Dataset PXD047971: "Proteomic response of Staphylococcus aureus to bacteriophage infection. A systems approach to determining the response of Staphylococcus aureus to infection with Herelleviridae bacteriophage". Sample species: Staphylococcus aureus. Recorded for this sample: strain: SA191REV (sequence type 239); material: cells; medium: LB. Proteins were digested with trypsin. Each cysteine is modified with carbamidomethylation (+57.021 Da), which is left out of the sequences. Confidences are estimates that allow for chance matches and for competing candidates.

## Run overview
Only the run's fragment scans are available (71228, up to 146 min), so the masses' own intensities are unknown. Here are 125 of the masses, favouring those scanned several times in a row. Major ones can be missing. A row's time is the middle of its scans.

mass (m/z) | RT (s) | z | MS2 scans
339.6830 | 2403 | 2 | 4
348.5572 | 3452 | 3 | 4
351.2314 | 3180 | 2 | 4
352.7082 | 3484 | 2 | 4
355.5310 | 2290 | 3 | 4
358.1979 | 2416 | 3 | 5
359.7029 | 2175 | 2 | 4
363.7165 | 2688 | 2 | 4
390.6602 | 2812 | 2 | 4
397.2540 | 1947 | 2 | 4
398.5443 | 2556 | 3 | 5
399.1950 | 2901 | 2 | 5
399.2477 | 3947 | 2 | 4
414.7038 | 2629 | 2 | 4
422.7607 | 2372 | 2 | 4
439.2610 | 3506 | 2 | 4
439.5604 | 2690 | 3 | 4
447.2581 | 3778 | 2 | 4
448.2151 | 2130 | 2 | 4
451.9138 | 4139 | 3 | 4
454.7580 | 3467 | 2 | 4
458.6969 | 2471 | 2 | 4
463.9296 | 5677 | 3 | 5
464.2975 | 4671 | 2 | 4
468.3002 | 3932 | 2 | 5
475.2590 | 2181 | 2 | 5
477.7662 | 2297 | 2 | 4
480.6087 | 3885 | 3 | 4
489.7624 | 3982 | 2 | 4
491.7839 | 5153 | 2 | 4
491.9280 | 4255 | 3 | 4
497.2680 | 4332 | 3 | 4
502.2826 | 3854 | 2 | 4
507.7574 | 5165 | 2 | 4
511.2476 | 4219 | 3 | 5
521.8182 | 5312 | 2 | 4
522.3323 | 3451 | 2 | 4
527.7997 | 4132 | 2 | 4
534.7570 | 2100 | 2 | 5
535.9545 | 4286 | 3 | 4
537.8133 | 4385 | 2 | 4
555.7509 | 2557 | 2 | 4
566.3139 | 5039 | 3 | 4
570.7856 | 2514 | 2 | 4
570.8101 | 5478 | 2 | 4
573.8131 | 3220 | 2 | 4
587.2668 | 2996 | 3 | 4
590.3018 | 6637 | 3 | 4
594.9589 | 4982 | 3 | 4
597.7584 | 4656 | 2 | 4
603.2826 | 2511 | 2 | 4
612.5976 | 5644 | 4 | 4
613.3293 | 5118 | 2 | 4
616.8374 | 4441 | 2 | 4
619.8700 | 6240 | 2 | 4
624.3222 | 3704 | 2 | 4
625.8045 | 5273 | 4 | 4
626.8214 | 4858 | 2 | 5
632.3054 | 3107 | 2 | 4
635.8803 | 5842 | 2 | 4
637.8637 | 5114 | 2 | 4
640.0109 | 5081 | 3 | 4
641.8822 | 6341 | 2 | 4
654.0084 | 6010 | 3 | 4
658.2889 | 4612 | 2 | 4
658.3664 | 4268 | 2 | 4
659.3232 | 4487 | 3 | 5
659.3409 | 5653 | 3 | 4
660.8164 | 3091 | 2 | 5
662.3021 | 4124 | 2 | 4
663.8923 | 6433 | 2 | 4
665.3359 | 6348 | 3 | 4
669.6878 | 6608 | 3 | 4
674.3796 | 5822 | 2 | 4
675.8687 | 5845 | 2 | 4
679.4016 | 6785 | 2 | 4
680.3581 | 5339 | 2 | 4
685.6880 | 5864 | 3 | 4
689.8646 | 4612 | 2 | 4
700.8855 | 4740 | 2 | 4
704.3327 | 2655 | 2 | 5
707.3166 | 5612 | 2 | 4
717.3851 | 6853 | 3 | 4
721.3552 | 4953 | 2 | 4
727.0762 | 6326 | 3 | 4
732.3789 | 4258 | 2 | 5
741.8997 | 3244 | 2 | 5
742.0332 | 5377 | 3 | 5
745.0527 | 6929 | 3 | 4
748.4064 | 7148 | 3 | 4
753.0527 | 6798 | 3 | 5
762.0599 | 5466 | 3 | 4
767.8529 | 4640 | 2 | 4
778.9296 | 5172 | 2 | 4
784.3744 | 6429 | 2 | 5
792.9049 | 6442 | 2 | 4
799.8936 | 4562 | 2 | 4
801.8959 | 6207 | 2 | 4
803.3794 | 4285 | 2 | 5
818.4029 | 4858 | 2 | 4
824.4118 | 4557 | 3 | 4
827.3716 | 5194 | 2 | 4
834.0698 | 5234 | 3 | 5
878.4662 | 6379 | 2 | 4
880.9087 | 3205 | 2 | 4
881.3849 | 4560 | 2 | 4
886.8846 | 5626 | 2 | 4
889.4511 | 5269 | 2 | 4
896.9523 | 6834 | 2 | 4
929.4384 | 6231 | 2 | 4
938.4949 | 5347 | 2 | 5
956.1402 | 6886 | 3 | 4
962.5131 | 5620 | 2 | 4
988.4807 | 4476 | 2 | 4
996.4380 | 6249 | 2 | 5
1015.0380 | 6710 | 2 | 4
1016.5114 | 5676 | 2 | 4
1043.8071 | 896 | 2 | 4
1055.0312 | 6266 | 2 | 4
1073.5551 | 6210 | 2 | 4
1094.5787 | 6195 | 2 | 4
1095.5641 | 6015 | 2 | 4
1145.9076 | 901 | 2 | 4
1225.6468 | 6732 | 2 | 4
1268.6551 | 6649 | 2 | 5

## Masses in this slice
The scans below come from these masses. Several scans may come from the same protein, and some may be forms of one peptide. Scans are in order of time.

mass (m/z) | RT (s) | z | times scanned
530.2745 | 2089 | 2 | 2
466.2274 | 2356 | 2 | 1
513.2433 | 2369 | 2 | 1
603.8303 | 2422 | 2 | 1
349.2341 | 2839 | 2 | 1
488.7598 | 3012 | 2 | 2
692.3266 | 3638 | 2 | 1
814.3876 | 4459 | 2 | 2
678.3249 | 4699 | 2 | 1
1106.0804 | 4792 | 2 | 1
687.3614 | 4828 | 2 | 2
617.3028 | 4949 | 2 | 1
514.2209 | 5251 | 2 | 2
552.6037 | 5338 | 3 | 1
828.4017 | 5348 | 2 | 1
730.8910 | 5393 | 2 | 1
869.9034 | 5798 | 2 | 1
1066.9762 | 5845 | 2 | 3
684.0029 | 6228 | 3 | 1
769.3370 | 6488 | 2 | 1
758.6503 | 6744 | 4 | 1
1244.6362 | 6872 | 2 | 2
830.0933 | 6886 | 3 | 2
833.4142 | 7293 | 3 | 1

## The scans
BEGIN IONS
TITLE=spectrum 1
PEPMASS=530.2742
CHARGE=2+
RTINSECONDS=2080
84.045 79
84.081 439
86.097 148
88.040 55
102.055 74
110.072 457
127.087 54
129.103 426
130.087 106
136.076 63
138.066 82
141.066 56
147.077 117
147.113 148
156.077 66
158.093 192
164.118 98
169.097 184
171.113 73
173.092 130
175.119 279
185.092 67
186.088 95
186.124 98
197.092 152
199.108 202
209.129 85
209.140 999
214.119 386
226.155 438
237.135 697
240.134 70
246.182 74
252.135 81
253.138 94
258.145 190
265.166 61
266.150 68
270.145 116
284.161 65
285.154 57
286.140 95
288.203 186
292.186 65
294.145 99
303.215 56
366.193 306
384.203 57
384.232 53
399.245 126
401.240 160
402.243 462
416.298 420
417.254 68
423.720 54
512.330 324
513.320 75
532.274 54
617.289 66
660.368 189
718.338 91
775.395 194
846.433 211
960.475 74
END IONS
Fragment annotation: nothing assigned
Best hit: no reliable match

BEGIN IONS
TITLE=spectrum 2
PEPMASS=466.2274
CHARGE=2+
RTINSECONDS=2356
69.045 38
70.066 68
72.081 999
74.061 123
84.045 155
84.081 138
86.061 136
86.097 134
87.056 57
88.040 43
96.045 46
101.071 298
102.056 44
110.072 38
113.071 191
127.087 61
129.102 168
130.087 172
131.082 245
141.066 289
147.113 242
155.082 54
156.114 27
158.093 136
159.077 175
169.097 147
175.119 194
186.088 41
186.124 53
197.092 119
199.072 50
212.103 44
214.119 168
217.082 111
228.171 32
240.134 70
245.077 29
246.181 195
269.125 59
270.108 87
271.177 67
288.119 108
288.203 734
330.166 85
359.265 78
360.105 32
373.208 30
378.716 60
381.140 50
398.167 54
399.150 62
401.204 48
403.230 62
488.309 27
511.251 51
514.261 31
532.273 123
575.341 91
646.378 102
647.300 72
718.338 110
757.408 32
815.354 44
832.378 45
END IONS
Fragment annotation:
y1 +R 175.119
y2 +L 288.203
y3 +D 403.230
y4 +E 532.273
y5 +D 647.300
y6 +A 718.338
y7 +N 832.378
b2 +VN 214.119
y1-NH3 158.093
y2-NH3 271.177
y4-H2O 514.261
y7-NH3 815.354
b2-NH3 197.092
a2 186.124
int(NA) 186.088
int(DE-CO) 217.082
int(DE) 245.077
int(DED) 360.105
imm(V) 72.081
imm(E-H2O) 84.045
imm(L/I) 86.097
imm(N) 87.056
imm(D) 88.040
imm(E) 102.056
Best hit: VNADEDLR
Est. probability: 99%
Other possibilities: nothing close
From: Ribonucleoside-diphosphate reductase (rir1, Q9Z5C8)

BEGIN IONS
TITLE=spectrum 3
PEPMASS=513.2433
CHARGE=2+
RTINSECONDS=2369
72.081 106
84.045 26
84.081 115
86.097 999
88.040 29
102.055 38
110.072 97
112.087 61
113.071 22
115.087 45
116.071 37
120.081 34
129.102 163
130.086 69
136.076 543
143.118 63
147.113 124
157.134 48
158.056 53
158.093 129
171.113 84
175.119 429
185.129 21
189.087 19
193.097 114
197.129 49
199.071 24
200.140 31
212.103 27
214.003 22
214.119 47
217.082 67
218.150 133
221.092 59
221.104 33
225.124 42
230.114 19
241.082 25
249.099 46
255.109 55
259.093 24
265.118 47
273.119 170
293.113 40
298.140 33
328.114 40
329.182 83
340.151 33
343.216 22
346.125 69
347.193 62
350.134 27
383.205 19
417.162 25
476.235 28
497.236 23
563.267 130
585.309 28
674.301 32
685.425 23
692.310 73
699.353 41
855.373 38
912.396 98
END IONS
Fragment annotation:
y1 +K 147.113
y2 +A 218.150
y3 +E 347.193
y4 +E 476.235
y5 +S 563.267
y6 +E 692.310
y7 +Y 855.373
y8 +G 912.396
b2 +IG 171.113
y1-H2O 129.102
y1-NH3 130.086
y2-H2O 200.140
y3-H2O 329.182
y6-H2O 674.301
a2 143.118
int(ES-CO) 189.087
int(GY-CO) 193.097
int(ES-H2O) 199.071
int(ES) 217.082
int(GY) 221.092
int(EE-H2O) 241.082
int(EE) 259.093
int(YE-CO) 265.118
int(YE) 293.113
int(ESE-H2O) 328.114
int(ESE) 346.125
int(GYE) 350.134
int(SEEA) 417.162
imm(E-H2O) 84.045
imm(K-NH3) 84.081
imm(L/I) 86.097
imm(E) 102.055
imm(Y) 136.076
Best hit: IGYESEEAK
Est. probability: 99%
Other possibilities: nothing close
From: Ribonucleoside-diphosphate reductase (rir1, Q9Z5C8)

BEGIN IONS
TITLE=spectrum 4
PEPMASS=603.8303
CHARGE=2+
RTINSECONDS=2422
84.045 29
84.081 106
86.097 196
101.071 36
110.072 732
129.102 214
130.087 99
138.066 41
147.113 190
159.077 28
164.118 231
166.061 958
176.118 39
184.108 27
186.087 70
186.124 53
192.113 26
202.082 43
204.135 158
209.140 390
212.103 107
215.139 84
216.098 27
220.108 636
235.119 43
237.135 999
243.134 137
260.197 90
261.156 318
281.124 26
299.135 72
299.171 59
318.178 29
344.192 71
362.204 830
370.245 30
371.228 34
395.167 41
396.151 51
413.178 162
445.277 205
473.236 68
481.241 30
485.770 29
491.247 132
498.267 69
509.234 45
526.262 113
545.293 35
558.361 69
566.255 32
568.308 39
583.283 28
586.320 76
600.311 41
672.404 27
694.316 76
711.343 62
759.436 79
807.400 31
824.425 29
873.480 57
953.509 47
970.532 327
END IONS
Fragment annotation:
y1 +K 147.113
y2 +I 260.197
y4 +GQ 445.277
y5 +I 558.361
y6 +N 672.404
y7 +S 759.436
y8 +N 873.480
y9 +P 970.532
y9 2+ 485.770
b2 +VH 237.135
y1-H2O 129.102
y1-NH3 130.087
y3-H2O 370.245
y3-NH3 371.228
y9-NH3 953.509
y10-H2O 2+ 545.293
a2 209.140
int(PNS-H2O) 281.124
int(PNS) 299.135
int(IGQ) 299.171
int(PNSN) 413.178
int(PNSNI) 526.262
int(PNSNIG) 583.283
imm(Q-NH3) 84.045
imm(K-NH3) 84.081
imm(L/I) 86.097
imm(Q) 101.071
imm(H) 110.072
Best hit: VHPNSNIGQIK
Est. probability: 99%
Other possibilities: nothing close
From: Ribonucleoside-diphosphate reductase (rir1, Q9Z5C8)

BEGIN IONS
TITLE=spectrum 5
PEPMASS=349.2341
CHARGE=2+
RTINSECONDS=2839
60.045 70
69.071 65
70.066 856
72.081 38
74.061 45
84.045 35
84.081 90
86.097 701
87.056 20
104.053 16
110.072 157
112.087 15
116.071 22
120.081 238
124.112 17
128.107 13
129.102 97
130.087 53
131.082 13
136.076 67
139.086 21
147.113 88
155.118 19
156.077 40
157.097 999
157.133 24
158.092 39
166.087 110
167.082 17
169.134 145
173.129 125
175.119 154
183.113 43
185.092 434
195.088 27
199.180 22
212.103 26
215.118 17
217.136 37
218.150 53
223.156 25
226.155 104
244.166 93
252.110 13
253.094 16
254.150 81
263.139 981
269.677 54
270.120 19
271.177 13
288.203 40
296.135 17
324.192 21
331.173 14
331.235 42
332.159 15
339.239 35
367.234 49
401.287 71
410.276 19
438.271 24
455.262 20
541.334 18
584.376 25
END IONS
Fragment annotation:
y1 +K 147.113
y2 +A 218.150
y3 +I 331.235
b2 +GV 157.097
b4 +LP 367.234
y1-NH3 130.087
y4-H2O 410.276
b2-H2O 139.086
a2 129.102
a4 339.239
imm(P) 70.066
imm(V) 72.081
imm(K-NH3) 84.081
imm(L/I) 86.097
Best hit: GVLPIAK
Est. probability: 80%
Other possibilities: anything else (confidence 20%)
From: Ribonucleoside-diphosphate reductase (rir1, Q9Z5C8), if the peptide is right

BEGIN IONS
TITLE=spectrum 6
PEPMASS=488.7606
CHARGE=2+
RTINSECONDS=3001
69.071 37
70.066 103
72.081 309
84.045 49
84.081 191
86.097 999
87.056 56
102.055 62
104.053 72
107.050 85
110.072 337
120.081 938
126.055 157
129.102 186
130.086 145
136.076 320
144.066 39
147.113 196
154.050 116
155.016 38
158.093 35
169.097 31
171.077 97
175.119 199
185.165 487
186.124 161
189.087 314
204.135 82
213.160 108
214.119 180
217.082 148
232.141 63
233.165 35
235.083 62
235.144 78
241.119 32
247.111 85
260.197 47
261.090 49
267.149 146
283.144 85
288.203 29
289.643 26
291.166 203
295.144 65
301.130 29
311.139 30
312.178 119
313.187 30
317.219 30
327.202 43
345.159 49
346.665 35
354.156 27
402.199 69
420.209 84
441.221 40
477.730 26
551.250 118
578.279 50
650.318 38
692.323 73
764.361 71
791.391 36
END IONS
Fragment annotation:
y1 +K 147.113
y2 +G 204.135
y3 +S 291.166
y4 +E 420.209
y5 +M 551.250
y6 +V 650.318
y7 +N 764.361
b2 +IV 213.160
b3 +N 327.202
y1-H2O 129.102
y1-NH3 130.086
y2-H2O 186.124
y4-H2O 402.199
a2 185.165
int(VNV) 313.187
int(NVM) 345.159
imm(V) 72.081
imm(E-H2O) 84.045
imm(K-NH3) 84.081
imm(L/I) 86.097
imm(N) 87.056
imm(E) 102.055
imm(M) 104.053
Best hit: IVNVMESGK
Est. probability: 99%
Other possibilities: nothing close
From: Ribonucleoside-diphosphate reductase (rir1, Q9Z5C8)

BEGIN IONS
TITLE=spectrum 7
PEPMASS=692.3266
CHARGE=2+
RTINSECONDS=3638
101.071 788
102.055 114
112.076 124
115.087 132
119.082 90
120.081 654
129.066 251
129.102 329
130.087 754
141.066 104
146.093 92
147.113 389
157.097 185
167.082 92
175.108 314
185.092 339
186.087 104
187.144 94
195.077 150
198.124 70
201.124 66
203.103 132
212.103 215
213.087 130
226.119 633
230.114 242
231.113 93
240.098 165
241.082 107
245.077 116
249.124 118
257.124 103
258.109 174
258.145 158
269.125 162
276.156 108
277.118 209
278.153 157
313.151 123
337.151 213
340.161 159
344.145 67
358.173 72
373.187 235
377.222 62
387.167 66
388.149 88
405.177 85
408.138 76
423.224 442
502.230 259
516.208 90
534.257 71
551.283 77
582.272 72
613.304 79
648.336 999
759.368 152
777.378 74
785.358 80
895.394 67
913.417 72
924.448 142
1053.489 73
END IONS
Fragment annotation:
y1 +K 147.113
y2 +E 276.156
y3 +F 423.224
y4 +Q 551.283
y5 +P 648.336
y6 +E 777.378
y7 +F 924.448
y8 +E 1053.489
b2 +TT 203.103
y1-H2O 129.102
y1-NH3 130.087
y2-H2O 258.145
y4-NH3 534.257
y6-H2O 759.368
y9-H2O 2+ 582.272
b2-H2O 185.092
b3-H2O 313.151
a2 175.108
int(PQ-CO) 198.124
int(TQ-H2O) 212.103
int(PQ) 226.119
int(TQ) 230.114
int(QE-H2O) 240.098
int(EF-CO) 249.124
int(QE) 258.109
int(EF) 277.118
int(PQF) 373.187
int(QEF-H2O) 387.167
int(QEF) 405.177
int(FEPQ) 502.230
imm(Q) 101.071
imm(E) 102.055
imm(F) 120.081
Best hit: TTQEFEPQFEK
Est. probability: 99%
Other possibilities: nothing close
From: Ribonucleoside-diphosphate reductase (rir1, Q9Z5C8)

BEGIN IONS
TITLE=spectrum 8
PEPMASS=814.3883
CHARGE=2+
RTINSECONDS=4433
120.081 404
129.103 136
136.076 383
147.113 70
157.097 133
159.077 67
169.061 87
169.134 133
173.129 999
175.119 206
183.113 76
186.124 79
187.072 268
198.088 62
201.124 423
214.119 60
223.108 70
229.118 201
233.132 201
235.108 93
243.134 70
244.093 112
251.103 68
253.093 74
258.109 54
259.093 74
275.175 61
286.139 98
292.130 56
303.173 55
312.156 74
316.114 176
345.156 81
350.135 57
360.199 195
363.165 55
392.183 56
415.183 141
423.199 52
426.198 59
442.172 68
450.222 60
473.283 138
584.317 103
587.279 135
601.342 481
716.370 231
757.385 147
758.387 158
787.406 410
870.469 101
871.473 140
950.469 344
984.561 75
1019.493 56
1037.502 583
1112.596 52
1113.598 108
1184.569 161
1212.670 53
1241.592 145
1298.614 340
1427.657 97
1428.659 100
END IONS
Fragment annotation:
y1 +R 175.119
y3 +GQ 360.199
y4 +L 473.283
y5 +Q 601.342
y6 +D 716.370
y7 +A 787.406
y8 +Y 950.469
y9 +S 1037.502
y10 +F 1184.569
y11 +G 1241.592
y12 +G 1298.614
y13 +E 1427.657
b2 +SL 201.124
y5-NH3 584.317
y9-H2O 1019.493
b2-H2O 183.113
b3-H2O 312.156
b5-H2O 426.198
a2 173.129
int(EG-CO) 159.077
int(EG-H2O) 169.061
int(EG) 187.072
int(SY-CO) 223.108
int(FS) 235.108
int(LE) 243.134
int(DQ) 244.093
int(SY) 251.103
int(GFS) 292.130
int(YAD) 350.135
imm(F) 120.081
imm(Y) 136.076
y13 M+1 1428.659
Best hit: SLEGGFSYADQLGQR
Est. probability: 99%
Other possibilities: nothing close
From: Ribonucleoside-diphosphate reductase (rir1, Q9Z5C8)

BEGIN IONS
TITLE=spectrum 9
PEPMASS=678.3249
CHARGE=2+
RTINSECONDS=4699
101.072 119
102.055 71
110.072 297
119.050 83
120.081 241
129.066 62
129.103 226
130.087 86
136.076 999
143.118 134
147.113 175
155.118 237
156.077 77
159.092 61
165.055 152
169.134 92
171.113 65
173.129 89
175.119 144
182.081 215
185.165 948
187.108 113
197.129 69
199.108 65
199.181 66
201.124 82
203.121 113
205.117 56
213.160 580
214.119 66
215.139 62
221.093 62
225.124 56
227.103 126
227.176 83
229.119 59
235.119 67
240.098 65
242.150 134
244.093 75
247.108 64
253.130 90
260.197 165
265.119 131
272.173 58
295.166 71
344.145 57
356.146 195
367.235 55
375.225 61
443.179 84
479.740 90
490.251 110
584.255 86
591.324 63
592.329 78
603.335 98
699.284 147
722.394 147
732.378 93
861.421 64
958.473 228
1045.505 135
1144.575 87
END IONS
Fragment annotation:
y1 +Y 182.081
y2 +L 295.166
b2 +LQ 242.150
b2-NH3 225.124
imm(Q) 101.072
imm(E) 102.055
imm(Y) 136.076
Best hit: LQQDVEQYGLY
Est. probability: 55%
Other possibilities: anything else (confidence 45%)
From: Ribonucleoside-diphosphate reductase (rir1, Q9Z5C8), if the peptide is right

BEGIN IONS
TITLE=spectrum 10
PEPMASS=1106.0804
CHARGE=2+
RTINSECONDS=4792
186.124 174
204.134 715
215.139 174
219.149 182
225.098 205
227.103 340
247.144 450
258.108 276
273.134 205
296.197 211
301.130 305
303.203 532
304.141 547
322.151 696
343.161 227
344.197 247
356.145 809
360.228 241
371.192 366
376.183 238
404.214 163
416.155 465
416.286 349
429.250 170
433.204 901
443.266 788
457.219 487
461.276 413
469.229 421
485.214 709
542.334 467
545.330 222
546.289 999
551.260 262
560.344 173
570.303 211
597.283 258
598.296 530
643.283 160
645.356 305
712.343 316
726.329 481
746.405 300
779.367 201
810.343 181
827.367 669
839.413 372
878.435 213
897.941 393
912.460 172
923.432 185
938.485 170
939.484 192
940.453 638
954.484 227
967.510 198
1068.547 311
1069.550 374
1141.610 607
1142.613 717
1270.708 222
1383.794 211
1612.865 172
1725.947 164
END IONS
Fragment annotation:
b18 2+ 940.453
Best hit: ANSELHSVGLGVMNLHGYLAK at M+1
Est. probability: 55%
Other possibilities: anything else (confidence 45%)
From: Ribonucleoside-diphosphate reductase (rir1, Q9Z5C8), if the peptide is right

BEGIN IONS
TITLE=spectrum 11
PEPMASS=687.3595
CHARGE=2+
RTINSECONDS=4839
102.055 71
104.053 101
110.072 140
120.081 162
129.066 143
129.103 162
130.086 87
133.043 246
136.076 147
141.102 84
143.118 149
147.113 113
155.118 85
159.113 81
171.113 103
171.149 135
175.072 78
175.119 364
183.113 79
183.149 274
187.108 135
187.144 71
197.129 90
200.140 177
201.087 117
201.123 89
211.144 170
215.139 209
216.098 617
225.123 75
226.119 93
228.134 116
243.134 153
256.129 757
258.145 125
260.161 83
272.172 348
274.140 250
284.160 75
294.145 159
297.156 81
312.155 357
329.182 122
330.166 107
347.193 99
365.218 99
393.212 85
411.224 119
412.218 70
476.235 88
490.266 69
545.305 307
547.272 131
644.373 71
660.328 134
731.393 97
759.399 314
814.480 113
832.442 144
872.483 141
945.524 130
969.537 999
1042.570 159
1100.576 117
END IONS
Fragment annotation:
y1 +R 175.119
y4 +QIE 545.305
y5 +D 660.328
y6 +V 759.399
y7 +I 872.483
y8 +P 969.537
y9 +M 1100.576
b2 +SS 175.072
b3 +V 274.140
b3-H2O 256.129
imm(E) 102.055
imm(M) 104.053
Best hit: SSVMPIVDQIER
Est. probability: 99%
Other possibilities: nothing close
From: Ribonucleoside-diphosphate reductase (rir1, Q9Z5C8)

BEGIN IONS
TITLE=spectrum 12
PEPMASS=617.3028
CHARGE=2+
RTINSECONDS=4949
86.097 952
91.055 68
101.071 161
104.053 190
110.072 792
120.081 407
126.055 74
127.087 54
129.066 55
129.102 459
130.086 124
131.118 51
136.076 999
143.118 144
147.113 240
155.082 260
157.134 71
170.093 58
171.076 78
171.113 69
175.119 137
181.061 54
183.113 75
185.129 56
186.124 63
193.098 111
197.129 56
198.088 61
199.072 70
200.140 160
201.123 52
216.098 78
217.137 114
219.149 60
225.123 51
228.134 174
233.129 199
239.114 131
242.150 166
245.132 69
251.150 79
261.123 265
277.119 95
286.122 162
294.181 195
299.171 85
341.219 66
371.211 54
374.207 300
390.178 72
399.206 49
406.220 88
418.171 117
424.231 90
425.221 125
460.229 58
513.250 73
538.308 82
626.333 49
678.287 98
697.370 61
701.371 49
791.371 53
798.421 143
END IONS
Fragment annotation:
y1 +K 147.113
y2 +F 294.181
y3 +M 425.221
y4 +L 538.308
y5 +Y 701.371
y6 +P 798.421
b2 +QS 216.098
y1-H2O 129.102
y1-NH3 130.086
b2-H2O 198.088
b2-NH3 199.072
b4-H2O 418.171
b6-H2O 678.287
b7-H2O 791.371
a1 101.071
int(LM-CO) 217.137
int(YP-CO) 233.129
int(LM) 245.132
int(YP) 261.123
int(PYL) 374.207
imm(L/I) 86.097
imm(M) 104.053
imm(F) 120.081
imm(Y) 136.076
Best hit: QSGYPYLMFK
Est. probability: 99%
Other possibilities: nothing close
From: Ribonucleoside-diphosphate reductase (rir1, Q9Z5C8)

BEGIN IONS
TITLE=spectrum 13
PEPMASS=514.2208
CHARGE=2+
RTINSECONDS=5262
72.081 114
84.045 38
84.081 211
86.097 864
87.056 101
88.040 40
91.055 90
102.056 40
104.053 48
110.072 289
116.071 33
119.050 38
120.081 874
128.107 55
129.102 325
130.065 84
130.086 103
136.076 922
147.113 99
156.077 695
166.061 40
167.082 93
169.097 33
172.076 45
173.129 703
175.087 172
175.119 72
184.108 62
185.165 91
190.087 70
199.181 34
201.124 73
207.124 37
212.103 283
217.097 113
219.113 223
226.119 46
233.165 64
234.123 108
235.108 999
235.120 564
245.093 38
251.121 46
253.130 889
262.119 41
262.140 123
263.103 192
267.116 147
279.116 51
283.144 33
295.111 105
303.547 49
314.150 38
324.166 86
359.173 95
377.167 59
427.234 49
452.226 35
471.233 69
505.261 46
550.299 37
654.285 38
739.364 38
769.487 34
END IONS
Fragment annotation:
y1 +H 156.077
y2 +P 253.130
y3 +A 324.166
y4 +F 471.233
b2 +DF 263.103
y2-H2O 235.120
b2-H2O 245.093
a1 88.040
a2 235.108
int(AP) 169.097
int(FA) 219.113
int(MF-CO) 251.121
int(YM-CO) 267.116
int(MF) 279.116
int(YM) 295.111
imm(M) 104.053
imm(H) 110.072
imm(F) 120.081
imm(Y) 136.076
Best hit: DFYMFAPH
Est. probability: 95%
Other possibilities: nothing close
From: Ribonucleoside-diphosphate reductase (rir1, Q9Z5C8)

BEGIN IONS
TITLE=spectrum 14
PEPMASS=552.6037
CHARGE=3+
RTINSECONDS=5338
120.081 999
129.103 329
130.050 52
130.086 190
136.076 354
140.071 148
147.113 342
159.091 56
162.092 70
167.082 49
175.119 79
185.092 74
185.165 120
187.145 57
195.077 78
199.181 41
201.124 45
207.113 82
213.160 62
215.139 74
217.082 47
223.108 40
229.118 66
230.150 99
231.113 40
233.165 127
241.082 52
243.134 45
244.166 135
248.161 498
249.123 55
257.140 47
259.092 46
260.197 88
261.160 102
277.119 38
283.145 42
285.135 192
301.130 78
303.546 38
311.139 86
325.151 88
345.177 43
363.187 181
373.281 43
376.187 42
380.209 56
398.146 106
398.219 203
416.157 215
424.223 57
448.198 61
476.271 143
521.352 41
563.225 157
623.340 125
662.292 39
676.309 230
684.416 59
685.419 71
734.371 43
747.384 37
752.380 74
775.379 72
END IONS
Fragment annotation:
y1 +K 147.113
y2 +T 248.161
y3 +D 363.187
y4 +L 476.271
y5 +F 623.340
y6 +E 752.380
b2 +IF 261.160
b3 +H 398.219
b5 +YD 676.309
b6 +V 775.379
y1-H2O 129.103
y1-NH3 130.086
y2-H2O 230.150
y3-H2O 345.177
y6-H2O 734.371
b3-H2O 380.209
a2 233.165
a6 747.384
int(VE-CO) 201.124
int(DT) 217.082
int(VE) 229.118
int(EE-H2O) 241.082
int(EF-CO) 249.123
int(FH-CO) 257.140
int(EE) 259.092
int(EF) 277.119
int(FH) 285.135
int(HY) 301.130
int(FLD) 376.187
int(HYD) 416.157
int(FHY) 448.198
int(FHYD) 563.225
imm(F) 120.081
imm(Y) 136.076
Best hit: IFHYDVEEFLDTK
Est. probability: 99%
Other possibilities: nothing close
From: Ribonucleoside-diphosphate reductase (rir1, Q9Z5C8)

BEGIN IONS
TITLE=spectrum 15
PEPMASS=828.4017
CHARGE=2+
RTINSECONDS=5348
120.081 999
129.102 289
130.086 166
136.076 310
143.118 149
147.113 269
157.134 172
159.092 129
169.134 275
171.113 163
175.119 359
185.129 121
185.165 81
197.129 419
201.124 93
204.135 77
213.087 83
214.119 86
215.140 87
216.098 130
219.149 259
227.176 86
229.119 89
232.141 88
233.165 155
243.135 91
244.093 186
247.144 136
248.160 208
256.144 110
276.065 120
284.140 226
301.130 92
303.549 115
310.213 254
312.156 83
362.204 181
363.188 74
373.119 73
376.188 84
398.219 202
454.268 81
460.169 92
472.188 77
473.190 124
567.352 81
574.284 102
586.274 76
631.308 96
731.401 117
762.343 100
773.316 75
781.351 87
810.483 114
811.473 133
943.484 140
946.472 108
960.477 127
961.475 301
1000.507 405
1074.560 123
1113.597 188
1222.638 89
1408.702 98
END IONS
Same neutral mass as scan 14, at another charge and at about the same time. Shared peaks include that scan's b3, y1, y2 and y3.
Fragment annotation:
y1 +K 147.113
y2 +T 248.160
y3 +D 363.188
b3 +IFH 398.219
y1-H2O 129.102
y1-NH3 130.086
a2 233.165
int(FLD) 376.188
int(DVEE) 473.190
imm(F) 120.081
imm(Y) 136.076
Best hit: IFHYDVEEFLDTK
Est. probability: 50%
Other possibilities: anything else (confidence 50%)
From: Ribonucleoside-diphosphate reductase (rir1, Q9Z5C8), if the peptide is right

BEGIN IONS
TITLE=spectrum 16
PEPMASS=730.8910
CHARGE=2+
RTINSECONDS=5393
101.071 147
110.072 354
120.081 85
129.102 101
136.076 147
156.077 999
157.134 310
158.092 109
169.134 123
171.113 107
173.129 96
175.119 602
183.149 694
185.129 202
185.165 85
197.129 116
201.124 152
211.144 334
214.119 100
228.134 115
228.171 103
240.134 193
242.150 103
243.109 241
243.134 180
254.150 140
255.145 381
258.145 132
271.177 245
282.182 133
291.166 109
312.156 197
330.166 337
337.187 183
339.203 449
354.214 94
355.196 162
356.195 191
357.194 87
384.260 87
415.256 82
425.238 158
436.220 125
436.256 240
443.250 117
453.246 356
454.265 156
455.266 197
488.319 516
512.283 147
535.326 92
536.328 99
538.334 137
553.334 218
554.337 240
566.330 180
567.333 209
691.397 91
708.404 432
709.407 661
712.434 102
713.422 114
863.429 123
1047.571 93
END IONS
Fragment annotation:
y3 +SGK 291.166
y8 863.429
b2 +LG 171.113
b3 +S 258.145
y1-H2O 129.102
b3-H2O 240.134
Best hit: LGSLNIVNVMESGK
Est. probability: 40%
Other possibilities: anything else (confidence 60%)
From: Ribonucleoside-diphosphate reductase (rir1, Q9Z5C8), if the peptide is right

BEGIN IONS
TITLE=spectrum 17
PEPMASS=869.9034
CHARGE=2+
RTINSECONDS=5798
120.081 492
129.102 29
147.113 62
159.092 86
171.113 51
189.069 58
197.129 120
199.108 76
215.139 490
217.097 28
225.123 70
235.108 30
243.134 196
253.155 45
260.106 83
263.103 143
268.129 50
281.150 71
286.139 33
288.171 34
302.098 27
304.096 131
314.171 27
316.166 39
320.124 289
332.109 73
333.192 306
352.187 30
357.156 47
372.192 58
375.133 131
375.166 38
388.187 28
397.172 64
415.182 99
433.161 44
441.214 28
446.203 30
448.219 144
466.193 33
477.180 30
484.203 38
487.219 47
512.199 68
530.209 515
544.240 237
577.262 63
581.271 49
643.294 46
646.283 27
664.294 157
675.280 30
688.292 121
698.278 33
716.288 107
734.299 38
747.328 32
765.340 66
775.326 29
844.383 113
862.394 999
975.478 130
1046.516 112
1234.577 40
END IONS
Fragment annotation:
y1 +K 147.113
y2 +W 333.192
y3 +D 448.219
y4 +E 577.262
y5 +S 664.294
y6 +T 765.340
y7 +P 862.394
y8 +I 975.478
y9 +A 1046.516
y11 +GM 1234.577
b2 +EL 243.134
y1-H2O 129.102
y2-NH3 316.166
y5-H2O 646.283
y6-H2O 747.328
y7-H2O 844.383
b2-H2O 225.123
b3-H2O 372.192
b4-H2O 487.219
b5-H2O 544.240
b6-H2O 675.280
a2 215.139
int(PT-CO) 171.113
int(GM) 189.069
int(PT) 199.108
int(FD-CO) 235.108
int(GMA) 260.106
int(FD) 263.103
int(PTS-H2O) 268.129
int(PTS) 286.139
int(DGM) 304.096
int(FDG) 320.124
int(SED) 332.109
int(DGMA) 375.133
int(PTSE) 415.182
int(PTSED) 530.209
int(PTSEDW) 716.288
imm(F) 120.081
imm(W) 159.092
Best hit: ELFDGMAIPTSEDWK
Est. probability: 99%
Other possibilities: nothing close
From: Ribonucleoside-diphosphate reductase (rir1, Q9Z5C8)

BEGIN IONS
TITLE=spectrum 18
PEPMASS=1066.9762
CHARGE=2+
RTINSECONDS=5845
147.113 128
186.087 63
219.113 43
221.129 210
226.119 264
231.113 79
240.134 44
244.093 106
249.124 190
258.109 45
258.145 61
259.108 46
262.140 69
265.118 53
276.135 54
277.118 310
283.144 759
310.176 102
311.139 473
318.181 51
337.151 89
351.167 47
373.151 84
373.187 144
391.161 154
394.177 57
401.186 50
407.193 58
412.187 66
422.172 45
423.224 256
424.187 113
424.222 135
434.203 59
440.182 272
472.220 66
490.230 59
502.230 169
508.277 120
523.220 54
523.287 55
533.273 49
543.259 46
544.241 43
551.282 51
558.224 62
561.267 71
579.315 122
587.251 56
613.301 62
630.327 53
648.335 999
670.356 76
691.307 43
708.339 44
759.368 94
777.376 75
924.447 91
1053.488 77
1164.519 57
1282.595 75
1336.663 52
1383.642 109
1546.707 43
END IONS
Relative to scan 7, the neutral mass is about 749.30 Da heavier. The peaks in common include scan 7's y1, y3, y4, y5, y6, y7 and y8.
Fragment annotation:
y1 +K 147.113
y3 +FE 423.224
y4 +Q 551.282
y5 +P 648.335
y6 +E 777.376
y7 +F 924.447
y8 +E 1053.488
y10 +TQ 1282.595
y11 +T 1383.642
y12 +Y 1546.707
b2 +YF 311.139
b3 +E 440.182
b4 +F 587.251
y2-H2O 258.145
y4-H2O 533.273
y5-H2O 630.327
y6-H2O 759.368
y9-NH3 1164.519
b3-H2O 422.172
a2 283.144
a3 412.187
int(PQ) 226.119
int(FE-CO) 249.124
int(QE) 258.109
int(FE-H2O) 259.108
int(YT) 265.118
int(QF) 276.135
int(FE) 277.118
int(PQF) 373.187
int(FEF) 424.187
int(FEPQ) 502.230
Best hit: YFEFYTTQEFEPQFEK
Est. probability: 99%
Other possibilities: nothing close
From: Ribonucleoside-diphosphate reductase (rir1, Q9Z5C8)

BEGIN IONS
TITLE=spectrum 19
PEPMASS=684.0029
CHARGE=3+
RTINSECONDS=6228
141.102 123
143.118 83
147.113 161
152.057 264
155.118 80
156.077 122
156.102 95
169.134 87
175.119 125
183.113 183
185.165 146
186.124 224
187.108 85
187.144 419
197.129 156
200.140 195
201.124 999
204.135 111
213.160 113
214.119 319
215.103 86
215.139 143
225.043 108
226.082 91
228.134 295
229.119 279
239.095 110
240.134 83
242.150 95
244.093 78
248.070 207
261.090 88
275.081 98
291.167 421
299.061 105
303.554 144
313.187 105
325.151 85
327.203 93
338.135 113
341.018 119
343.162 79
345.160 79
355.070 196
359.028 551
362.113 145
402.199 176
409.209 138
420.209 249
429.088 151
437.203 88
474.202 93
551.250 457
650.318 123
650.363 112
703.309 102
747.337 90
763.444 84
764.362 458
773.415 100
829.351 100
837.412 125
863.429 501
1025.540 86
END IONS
Relative to scan 6, this peptide measures about 1073.48 Da heavier. The peaks in common include that scan's y1, y2, y3, y4, y5, y6 and y7.
Fragment annotation:
y1 +K 147.113
y2 +G 204.135
y3 +S 291.167
y4 +E 420.209
y5 +M 551.250
y6 +V 650.318
y7 +N 764.362
y8 +V 863.429
b2 +DI 229.119
b6 703.309
y2-H2O 186.124
y2-NH3 187.108
y4-H2O 402.199
y7-NH3 747.337
b8-H2O 829.351
a2 201.124
int(VNV) 313.187
int(NIV) 327.203
int(NVM) 345.160
int(SCN) 362.113
int(NVME) 474.202
Best hit: DISCNLGSLNIVNVMESGK
Est. probability: 99%
Other possibilities: nothing close
From: Ribonucleoside-diphosphate reductase (rir1, Q9Z5C8)

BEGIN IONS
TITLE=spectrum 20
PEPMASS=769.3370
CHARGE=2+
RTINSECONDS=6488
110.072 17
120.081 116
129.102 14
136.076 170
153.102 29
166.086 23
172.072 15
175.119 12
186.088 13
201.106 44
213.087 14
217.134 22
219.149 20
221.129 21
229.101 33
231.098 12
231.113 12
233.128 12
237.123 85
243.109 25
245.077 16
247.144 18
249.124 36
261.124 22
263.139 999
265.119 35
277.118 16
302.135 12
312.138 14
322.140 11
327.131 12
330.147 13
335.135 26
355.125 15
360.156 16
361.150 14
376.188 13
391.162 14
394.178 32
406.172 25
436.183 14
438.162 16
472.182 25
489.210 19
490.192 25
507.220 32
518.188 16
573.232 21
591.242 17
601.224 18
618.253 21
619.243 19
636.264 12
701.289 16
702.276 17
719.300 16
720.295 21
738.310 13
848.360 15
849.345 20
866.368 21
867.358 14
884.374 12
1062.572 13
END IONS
Fragment annotation:
y1 +F 166.086
y2 +P 263.139
y3 +M 394.178
b2 +TY 265.119
b3 +G 322.140
b4 +N 436.183
b5 +A 507.220
b6 +E 636.264
b8 +TF 884.374
b5-H2O 489.210
b5-NH3 490.192
b6-H2O 618.253
b6-NH3 619.243
b7-H2O 719.300
b8-H2O 866.368
b8-NH3 867.358
a2 237.123
int(GN) 172.072
int(NA) 186.088
int(PM-CO) 201.106
int(ET-H2O) 213.087
int(TF-CO) 221.129
int(PM) 229.101
int(ET) 231.098
int(TF-H2O) 231.113
int(YP-CO) 233.128
int(GNA) 243.109
int(TF) 249.124
int(YP) 261.124
int(AET) 302.135
int(YGN) 335.135
int(YGNA) 406.172
imm(F) 120.081
imm(Y) 136.076
Best hit: TYGNAETFYPMPF
Est. probability: 99%
Other possibilities: nothing close
From: Ribonucleoside-diphosphate reductase (rir1, Q9Z5C8)

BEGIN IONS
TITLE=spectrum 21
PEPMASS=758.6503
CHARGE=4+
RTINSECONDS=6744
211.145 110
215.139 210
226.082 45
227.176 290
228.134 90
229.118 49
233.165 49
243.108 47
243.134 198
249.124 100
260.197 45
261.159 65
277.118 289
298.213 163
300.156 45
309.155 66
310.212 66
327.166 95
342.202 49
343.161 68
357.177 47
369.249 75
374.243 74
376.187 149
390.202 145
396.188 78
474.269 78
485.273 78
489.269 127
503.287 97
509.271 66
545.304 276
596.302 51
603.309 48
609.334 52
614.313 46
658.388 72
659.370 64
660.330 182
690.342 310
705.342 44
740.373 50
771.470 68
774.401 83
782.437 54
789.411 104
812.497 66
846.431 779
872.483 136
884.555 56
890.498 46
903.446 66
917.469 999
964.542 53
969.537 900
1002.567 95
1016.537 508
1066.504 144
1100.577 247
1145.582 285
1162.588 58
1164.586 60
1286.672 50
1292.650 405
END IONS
Relative to scan 11, this peptide measures about 1657.87 Da heavier. The peaks in common include that scan's y4, y5, y7, y8 and y9.
Fragment annotation:
y4 545.304
y5 +D 660.330
y7 +IV 872.483
y8 +P 969.537
y8 2+ 485.273
y9 +M 1100.577
y11 +SV 1286.672
b3 +LAI 298.213
b4 +A 369.249
b8 782.437
b10-H2O 964.542
int(PTQ-H2O) 309.155
int(PIV) 310.212
int(PTQ) 327.166
int(VDQ) 343.161
int(DQI) 357.177
int(PTQSIS) 614.313
Best hit: LAIAPTQSISYVQNATSSVMPIVDQIER
Est. probability: 90%
Other possibilities: nothing close
From: Ribonucleoside-diphosphate reductase (rir1, Q9Z5C8)

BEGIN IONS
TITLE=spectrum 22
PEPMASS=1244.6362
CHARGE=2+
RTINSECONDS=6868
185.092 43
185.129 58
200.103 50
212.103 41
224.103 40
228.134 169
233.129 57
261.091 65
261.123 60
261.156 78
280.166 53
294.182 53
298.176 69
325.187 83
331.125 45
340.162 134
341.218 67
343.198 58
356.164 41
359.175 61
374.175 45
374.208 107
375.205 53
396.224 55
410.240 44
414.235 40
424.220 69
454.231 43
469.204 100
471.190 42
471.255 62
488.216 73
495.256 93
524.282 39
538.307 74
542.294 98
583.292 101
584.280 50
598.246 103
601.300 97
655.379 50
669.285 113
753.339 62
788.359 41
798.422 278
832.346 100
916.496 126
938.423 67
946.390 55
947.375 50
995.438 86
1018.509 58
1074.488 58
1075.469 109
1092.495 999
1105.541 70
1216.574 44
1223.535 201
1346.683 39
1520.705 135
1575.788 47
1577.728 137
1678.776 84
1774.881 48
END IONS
Compared with scan 12, the neutral mass is about 1254.67 Da heavier. Recurring here: scan 12's y2, y4 and y6.
Fragment annotation:
y2 +FK 294.182
y4 +LM 538.307
y6 +PY 798.422
y8 +GY 1018.509
y9 +S 1105.541
y11 +LQ 1346.683
y13 +TQ 1575.788
y15 +AQ 1774.881
b2 +EM 261.091
b3 +L 374.175
b4 +N 488.216
b5 +L 601.300
y10-NH3 1216.574
b3-H2O 356.164
b4-NH3 471.190
b5-H2O 583.292
b5-NH3 584.280
int(TQL-H2O) 325.187
int(LNL) 341.218
int(TQL) 343.198
int(MLN) 359.175
int(PYL) 374.208
int(IAQT) 414.235
int(QTQL) 471.255
Best hit: EMLNLIAQTQLQSGYPYLMFK
Est. probability: 99%
Other possibilities: nothing close
From: Ribonucleoside-diphosphate reductase (rir1, Q9Z5C8)

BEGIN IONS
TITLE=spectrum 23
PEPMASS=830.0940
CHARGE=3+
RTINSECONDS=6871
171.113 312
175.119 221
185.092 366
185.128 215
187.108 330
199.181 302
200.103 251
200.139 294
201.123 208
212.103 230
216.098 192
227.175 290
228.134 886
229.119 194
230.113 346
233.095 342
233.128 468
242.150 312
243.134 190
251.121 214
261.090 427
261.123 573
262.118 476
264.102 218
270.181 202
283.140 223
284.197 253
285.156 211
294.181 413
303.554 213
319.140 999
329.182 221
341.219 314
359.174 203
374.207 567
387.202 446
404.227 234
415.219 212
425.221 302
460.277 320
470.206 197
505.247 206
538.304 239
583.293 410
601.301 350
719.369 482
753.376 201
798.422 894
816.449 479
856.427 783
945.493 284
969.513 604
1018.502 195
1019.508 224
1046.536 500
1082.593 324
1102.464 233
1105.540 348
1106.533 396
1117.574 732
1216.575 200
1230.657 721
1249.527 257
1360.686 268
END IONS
The same neutral mass as scan 22, at another charge and at about the same time. Shared peaks include that scan's b2, b5, y2, y4, y6, y8 and y9.
Fragment annotation:
y2 +FK 294.181
y3 +M 425.221
y4 +L 538.304
y6 +PY 798.422
y8 +GY 1018.502
y9 +S 1105.540
b2 +EM 261.090
b5 +LNL 601.301
y10-NH3 1216.575
b4-H2O 470.206
b5-H2O 583.293
a2 233.095
y8 M+1 1019.508
Best hit: EMLNLIAQTQLQSGYPYLMFK
Est. probability: 90%
Other possibilities: nothing close
From: Ribonucleoside-diphosphate reductase (rir1, Q9Z5C8)

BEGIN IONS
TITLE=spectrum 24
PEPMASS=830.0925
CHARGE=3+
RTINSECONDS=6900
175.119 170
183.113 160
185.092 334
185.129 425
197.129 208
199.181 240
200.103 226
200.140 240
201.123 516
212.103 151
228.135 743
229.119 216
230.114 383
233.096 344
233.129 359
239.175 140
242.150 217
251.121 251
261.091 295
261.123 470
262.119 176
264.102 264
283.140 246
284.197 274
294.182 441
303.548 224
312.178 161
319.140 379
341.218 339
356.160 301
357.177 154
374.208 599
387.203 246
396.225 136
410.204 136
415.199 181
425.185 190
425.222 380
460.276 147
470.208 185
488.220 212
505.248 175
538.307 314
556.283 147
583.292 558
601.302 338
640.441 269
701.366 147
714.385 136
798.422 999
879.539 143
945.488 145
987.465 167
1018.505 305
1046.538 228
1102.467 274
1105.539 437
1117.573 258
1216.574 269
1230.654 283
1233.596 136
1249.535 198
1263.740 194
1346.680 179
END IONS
The same neutral mass as scan 22, in a different charge state. The peaks in common include that scan's b4, b5, y2, y4, y6, y8, y9 and y11.
Fragment annotation:
y2 +FK 294.182
y3 +M 425.222
y4 +L 538.307
y5 +Y 701.366
y6 +P 798.422
y8 +GY 1018.505
y9 +S 1105.539
y10 +Q 1233.596
y11 +L 1346.680
b2 +EM 261.091
b4 +LN 488.220
b5 +L 601.302
b6 +I 714.385
y10-NH3 1216.574
b3-H2O 356.160
b4-H2O 470.208
b5-H2O 583.292
a2 233.096
int(LNL) 341.218
int(PYL) 374.208
int(PYLM) 505.248
Best hit: EMLNLIAQTQLQSGYPYLMFK
Est. probability: 99%
Other possibilities: nothing close
From: Ribonucleoside-diphosphate reductase (rir1, Q9Z5C8)

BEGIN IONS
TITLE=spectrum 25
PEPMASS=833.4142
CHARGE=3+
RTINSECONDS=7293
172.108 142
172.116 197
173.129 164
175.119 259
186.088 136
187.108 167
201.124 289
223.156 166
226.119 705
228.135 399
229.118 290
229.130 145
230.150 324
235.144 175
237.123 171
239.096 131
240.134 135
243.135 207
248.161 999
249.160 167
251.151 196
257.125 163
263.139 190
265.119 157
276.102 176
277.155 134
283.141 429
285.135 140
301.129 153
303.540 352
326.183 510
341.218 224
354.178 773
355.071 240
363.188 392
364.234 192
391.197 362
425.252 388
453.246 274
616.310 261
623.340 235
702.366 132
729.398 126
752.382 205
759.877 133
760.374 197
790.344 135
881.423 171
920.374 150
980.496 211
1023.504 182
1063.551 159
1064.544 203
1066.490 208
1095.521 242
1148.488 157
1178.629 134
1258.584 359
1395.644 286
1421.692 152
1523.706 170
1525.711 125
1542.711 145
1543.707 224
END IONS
Against scan 14, the neutral mass is about 842.43 Da heavier. The peaks in common include scan 14's y2, y3, y5 and y6.
Fragment annotation:
y2 +TK 248.161
y3 +D 363.188
y5 +FL 623.340
y6 +E 752.382
y7 +E 881.423
y8 +V 980.496
y9 +D 1095.521
y10 +Y 1258.584
y11 +H 1395.644
y12 +F 1542.711
y16 2+ 1023.504
b3 +PGA 226.119
b4 +G 283.141
b5 +A 354.178
b6 +V 453.246
b7 +Y 616.310
b8 +L 729.398
b13 2+ 702.366
b14 2+ +D 759.877
y2-H2O 230.150
a5 326.183
a6 425.252
int(GAG) 186.088
int(VE-CO) 201.124
int(LN) 228.135
int(VE) 229.118
int(VY-CO) 235.144
int(YL-CO) 249.160
int(GAGA) 257.125
int(VY) 263.139
int(YL) 277.155
int(FH) 285.135
int(HY) 301.129
int(LNI) 341.218
int(YLN) 391.197
b14 2+ M+1 760.374
y12 M+1 1543.707
Best hit: PGAGAVYLNIFHYDVEEFLDTK
Est. probability: 99%
Other possibilities: nothing close
From: Ribonucleoside-diphosphate reductase (rir1, Q9Z5C8)

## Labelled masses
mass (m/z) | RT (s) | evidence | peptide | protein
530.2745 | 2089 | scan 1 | unknown | -
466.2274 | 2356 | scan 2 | VNADEDLR | rir1
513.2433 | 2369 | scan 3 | IGYESEEAK | rir1
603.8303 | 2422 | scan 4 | VHPNSNIGQIK | rir1
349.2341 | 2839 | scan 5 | GVLPIAK (uncertain) | rir1, if the peptide is right
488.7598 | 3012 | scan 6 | IVNVMESGK | rir1
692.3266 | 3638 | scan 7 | TTQEFEPQFEK | rir1
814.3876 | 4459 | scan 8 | SLEGGFSYADQLGQR | rir1
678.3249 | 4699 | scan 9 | LQQDVEQYGLY (uncertain) | rir1, if the peptide is right
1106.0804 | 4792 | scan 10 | ANSELHSVGLGVMNLHGYLAK at M+1 (uncertain) | rir1, if the peptide is right
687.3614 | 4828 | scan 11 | SSVMPIVDQIER | rir1
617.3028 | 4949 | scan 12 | QSGYPYLMFK | rir1
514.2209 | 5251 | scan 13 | DFYMFAPH | rir1
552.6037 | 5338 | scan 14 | IFHYDVEEFLDTK | rir1
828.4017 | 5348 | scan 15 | IFHYDVEEFLDTK (uncertain) | rir1, if the peptide is right
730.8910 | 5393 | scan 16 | LGSLNIVNVMESGK (only a guess) | rir1, if the peptide is right
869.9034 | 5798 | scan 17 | ELFDGMAIPTSEDWK | rir1
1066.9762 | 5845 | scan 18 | YFEFYTTQEFEPQFEK | rir1
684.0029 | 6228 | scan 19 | DISCNLGSLNIVNVMESGK | rir1
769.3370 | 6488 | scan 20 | TYGNAETFYPMPF | rir1
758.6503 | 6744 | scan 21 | LAIAPTQSISYVQNATSSVMPIVDQIER | rir1
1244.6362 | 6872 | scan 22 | EMLNLIAQTQLQSGYPYLMFK | rir1
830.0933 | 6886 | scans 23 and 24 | EMLNLIAQTQLQSGYPYLMFK | rir1
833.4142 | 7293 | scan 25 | PGAGAVYLNIFHYDVEEFLDTK | rir1

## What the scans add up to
- Scans 2, 3, 4, 6, 7, 8, 11, 12, 13, 14, 17, 18, 19, 20, 21, 22, 23, 24 and 25: 17 peptides of Ribonucleoside-diphosphate reductase (rir1, Q9Z5C8). These scans cover residues 247-283, 285-292, 315-322, 359-379, 385-395, 424-442, 495-503, 545-560, 563-577, 594-621 and 623-635 of its 718 residues. Scans 5, 9, 10, 15 and 16 may belong here too.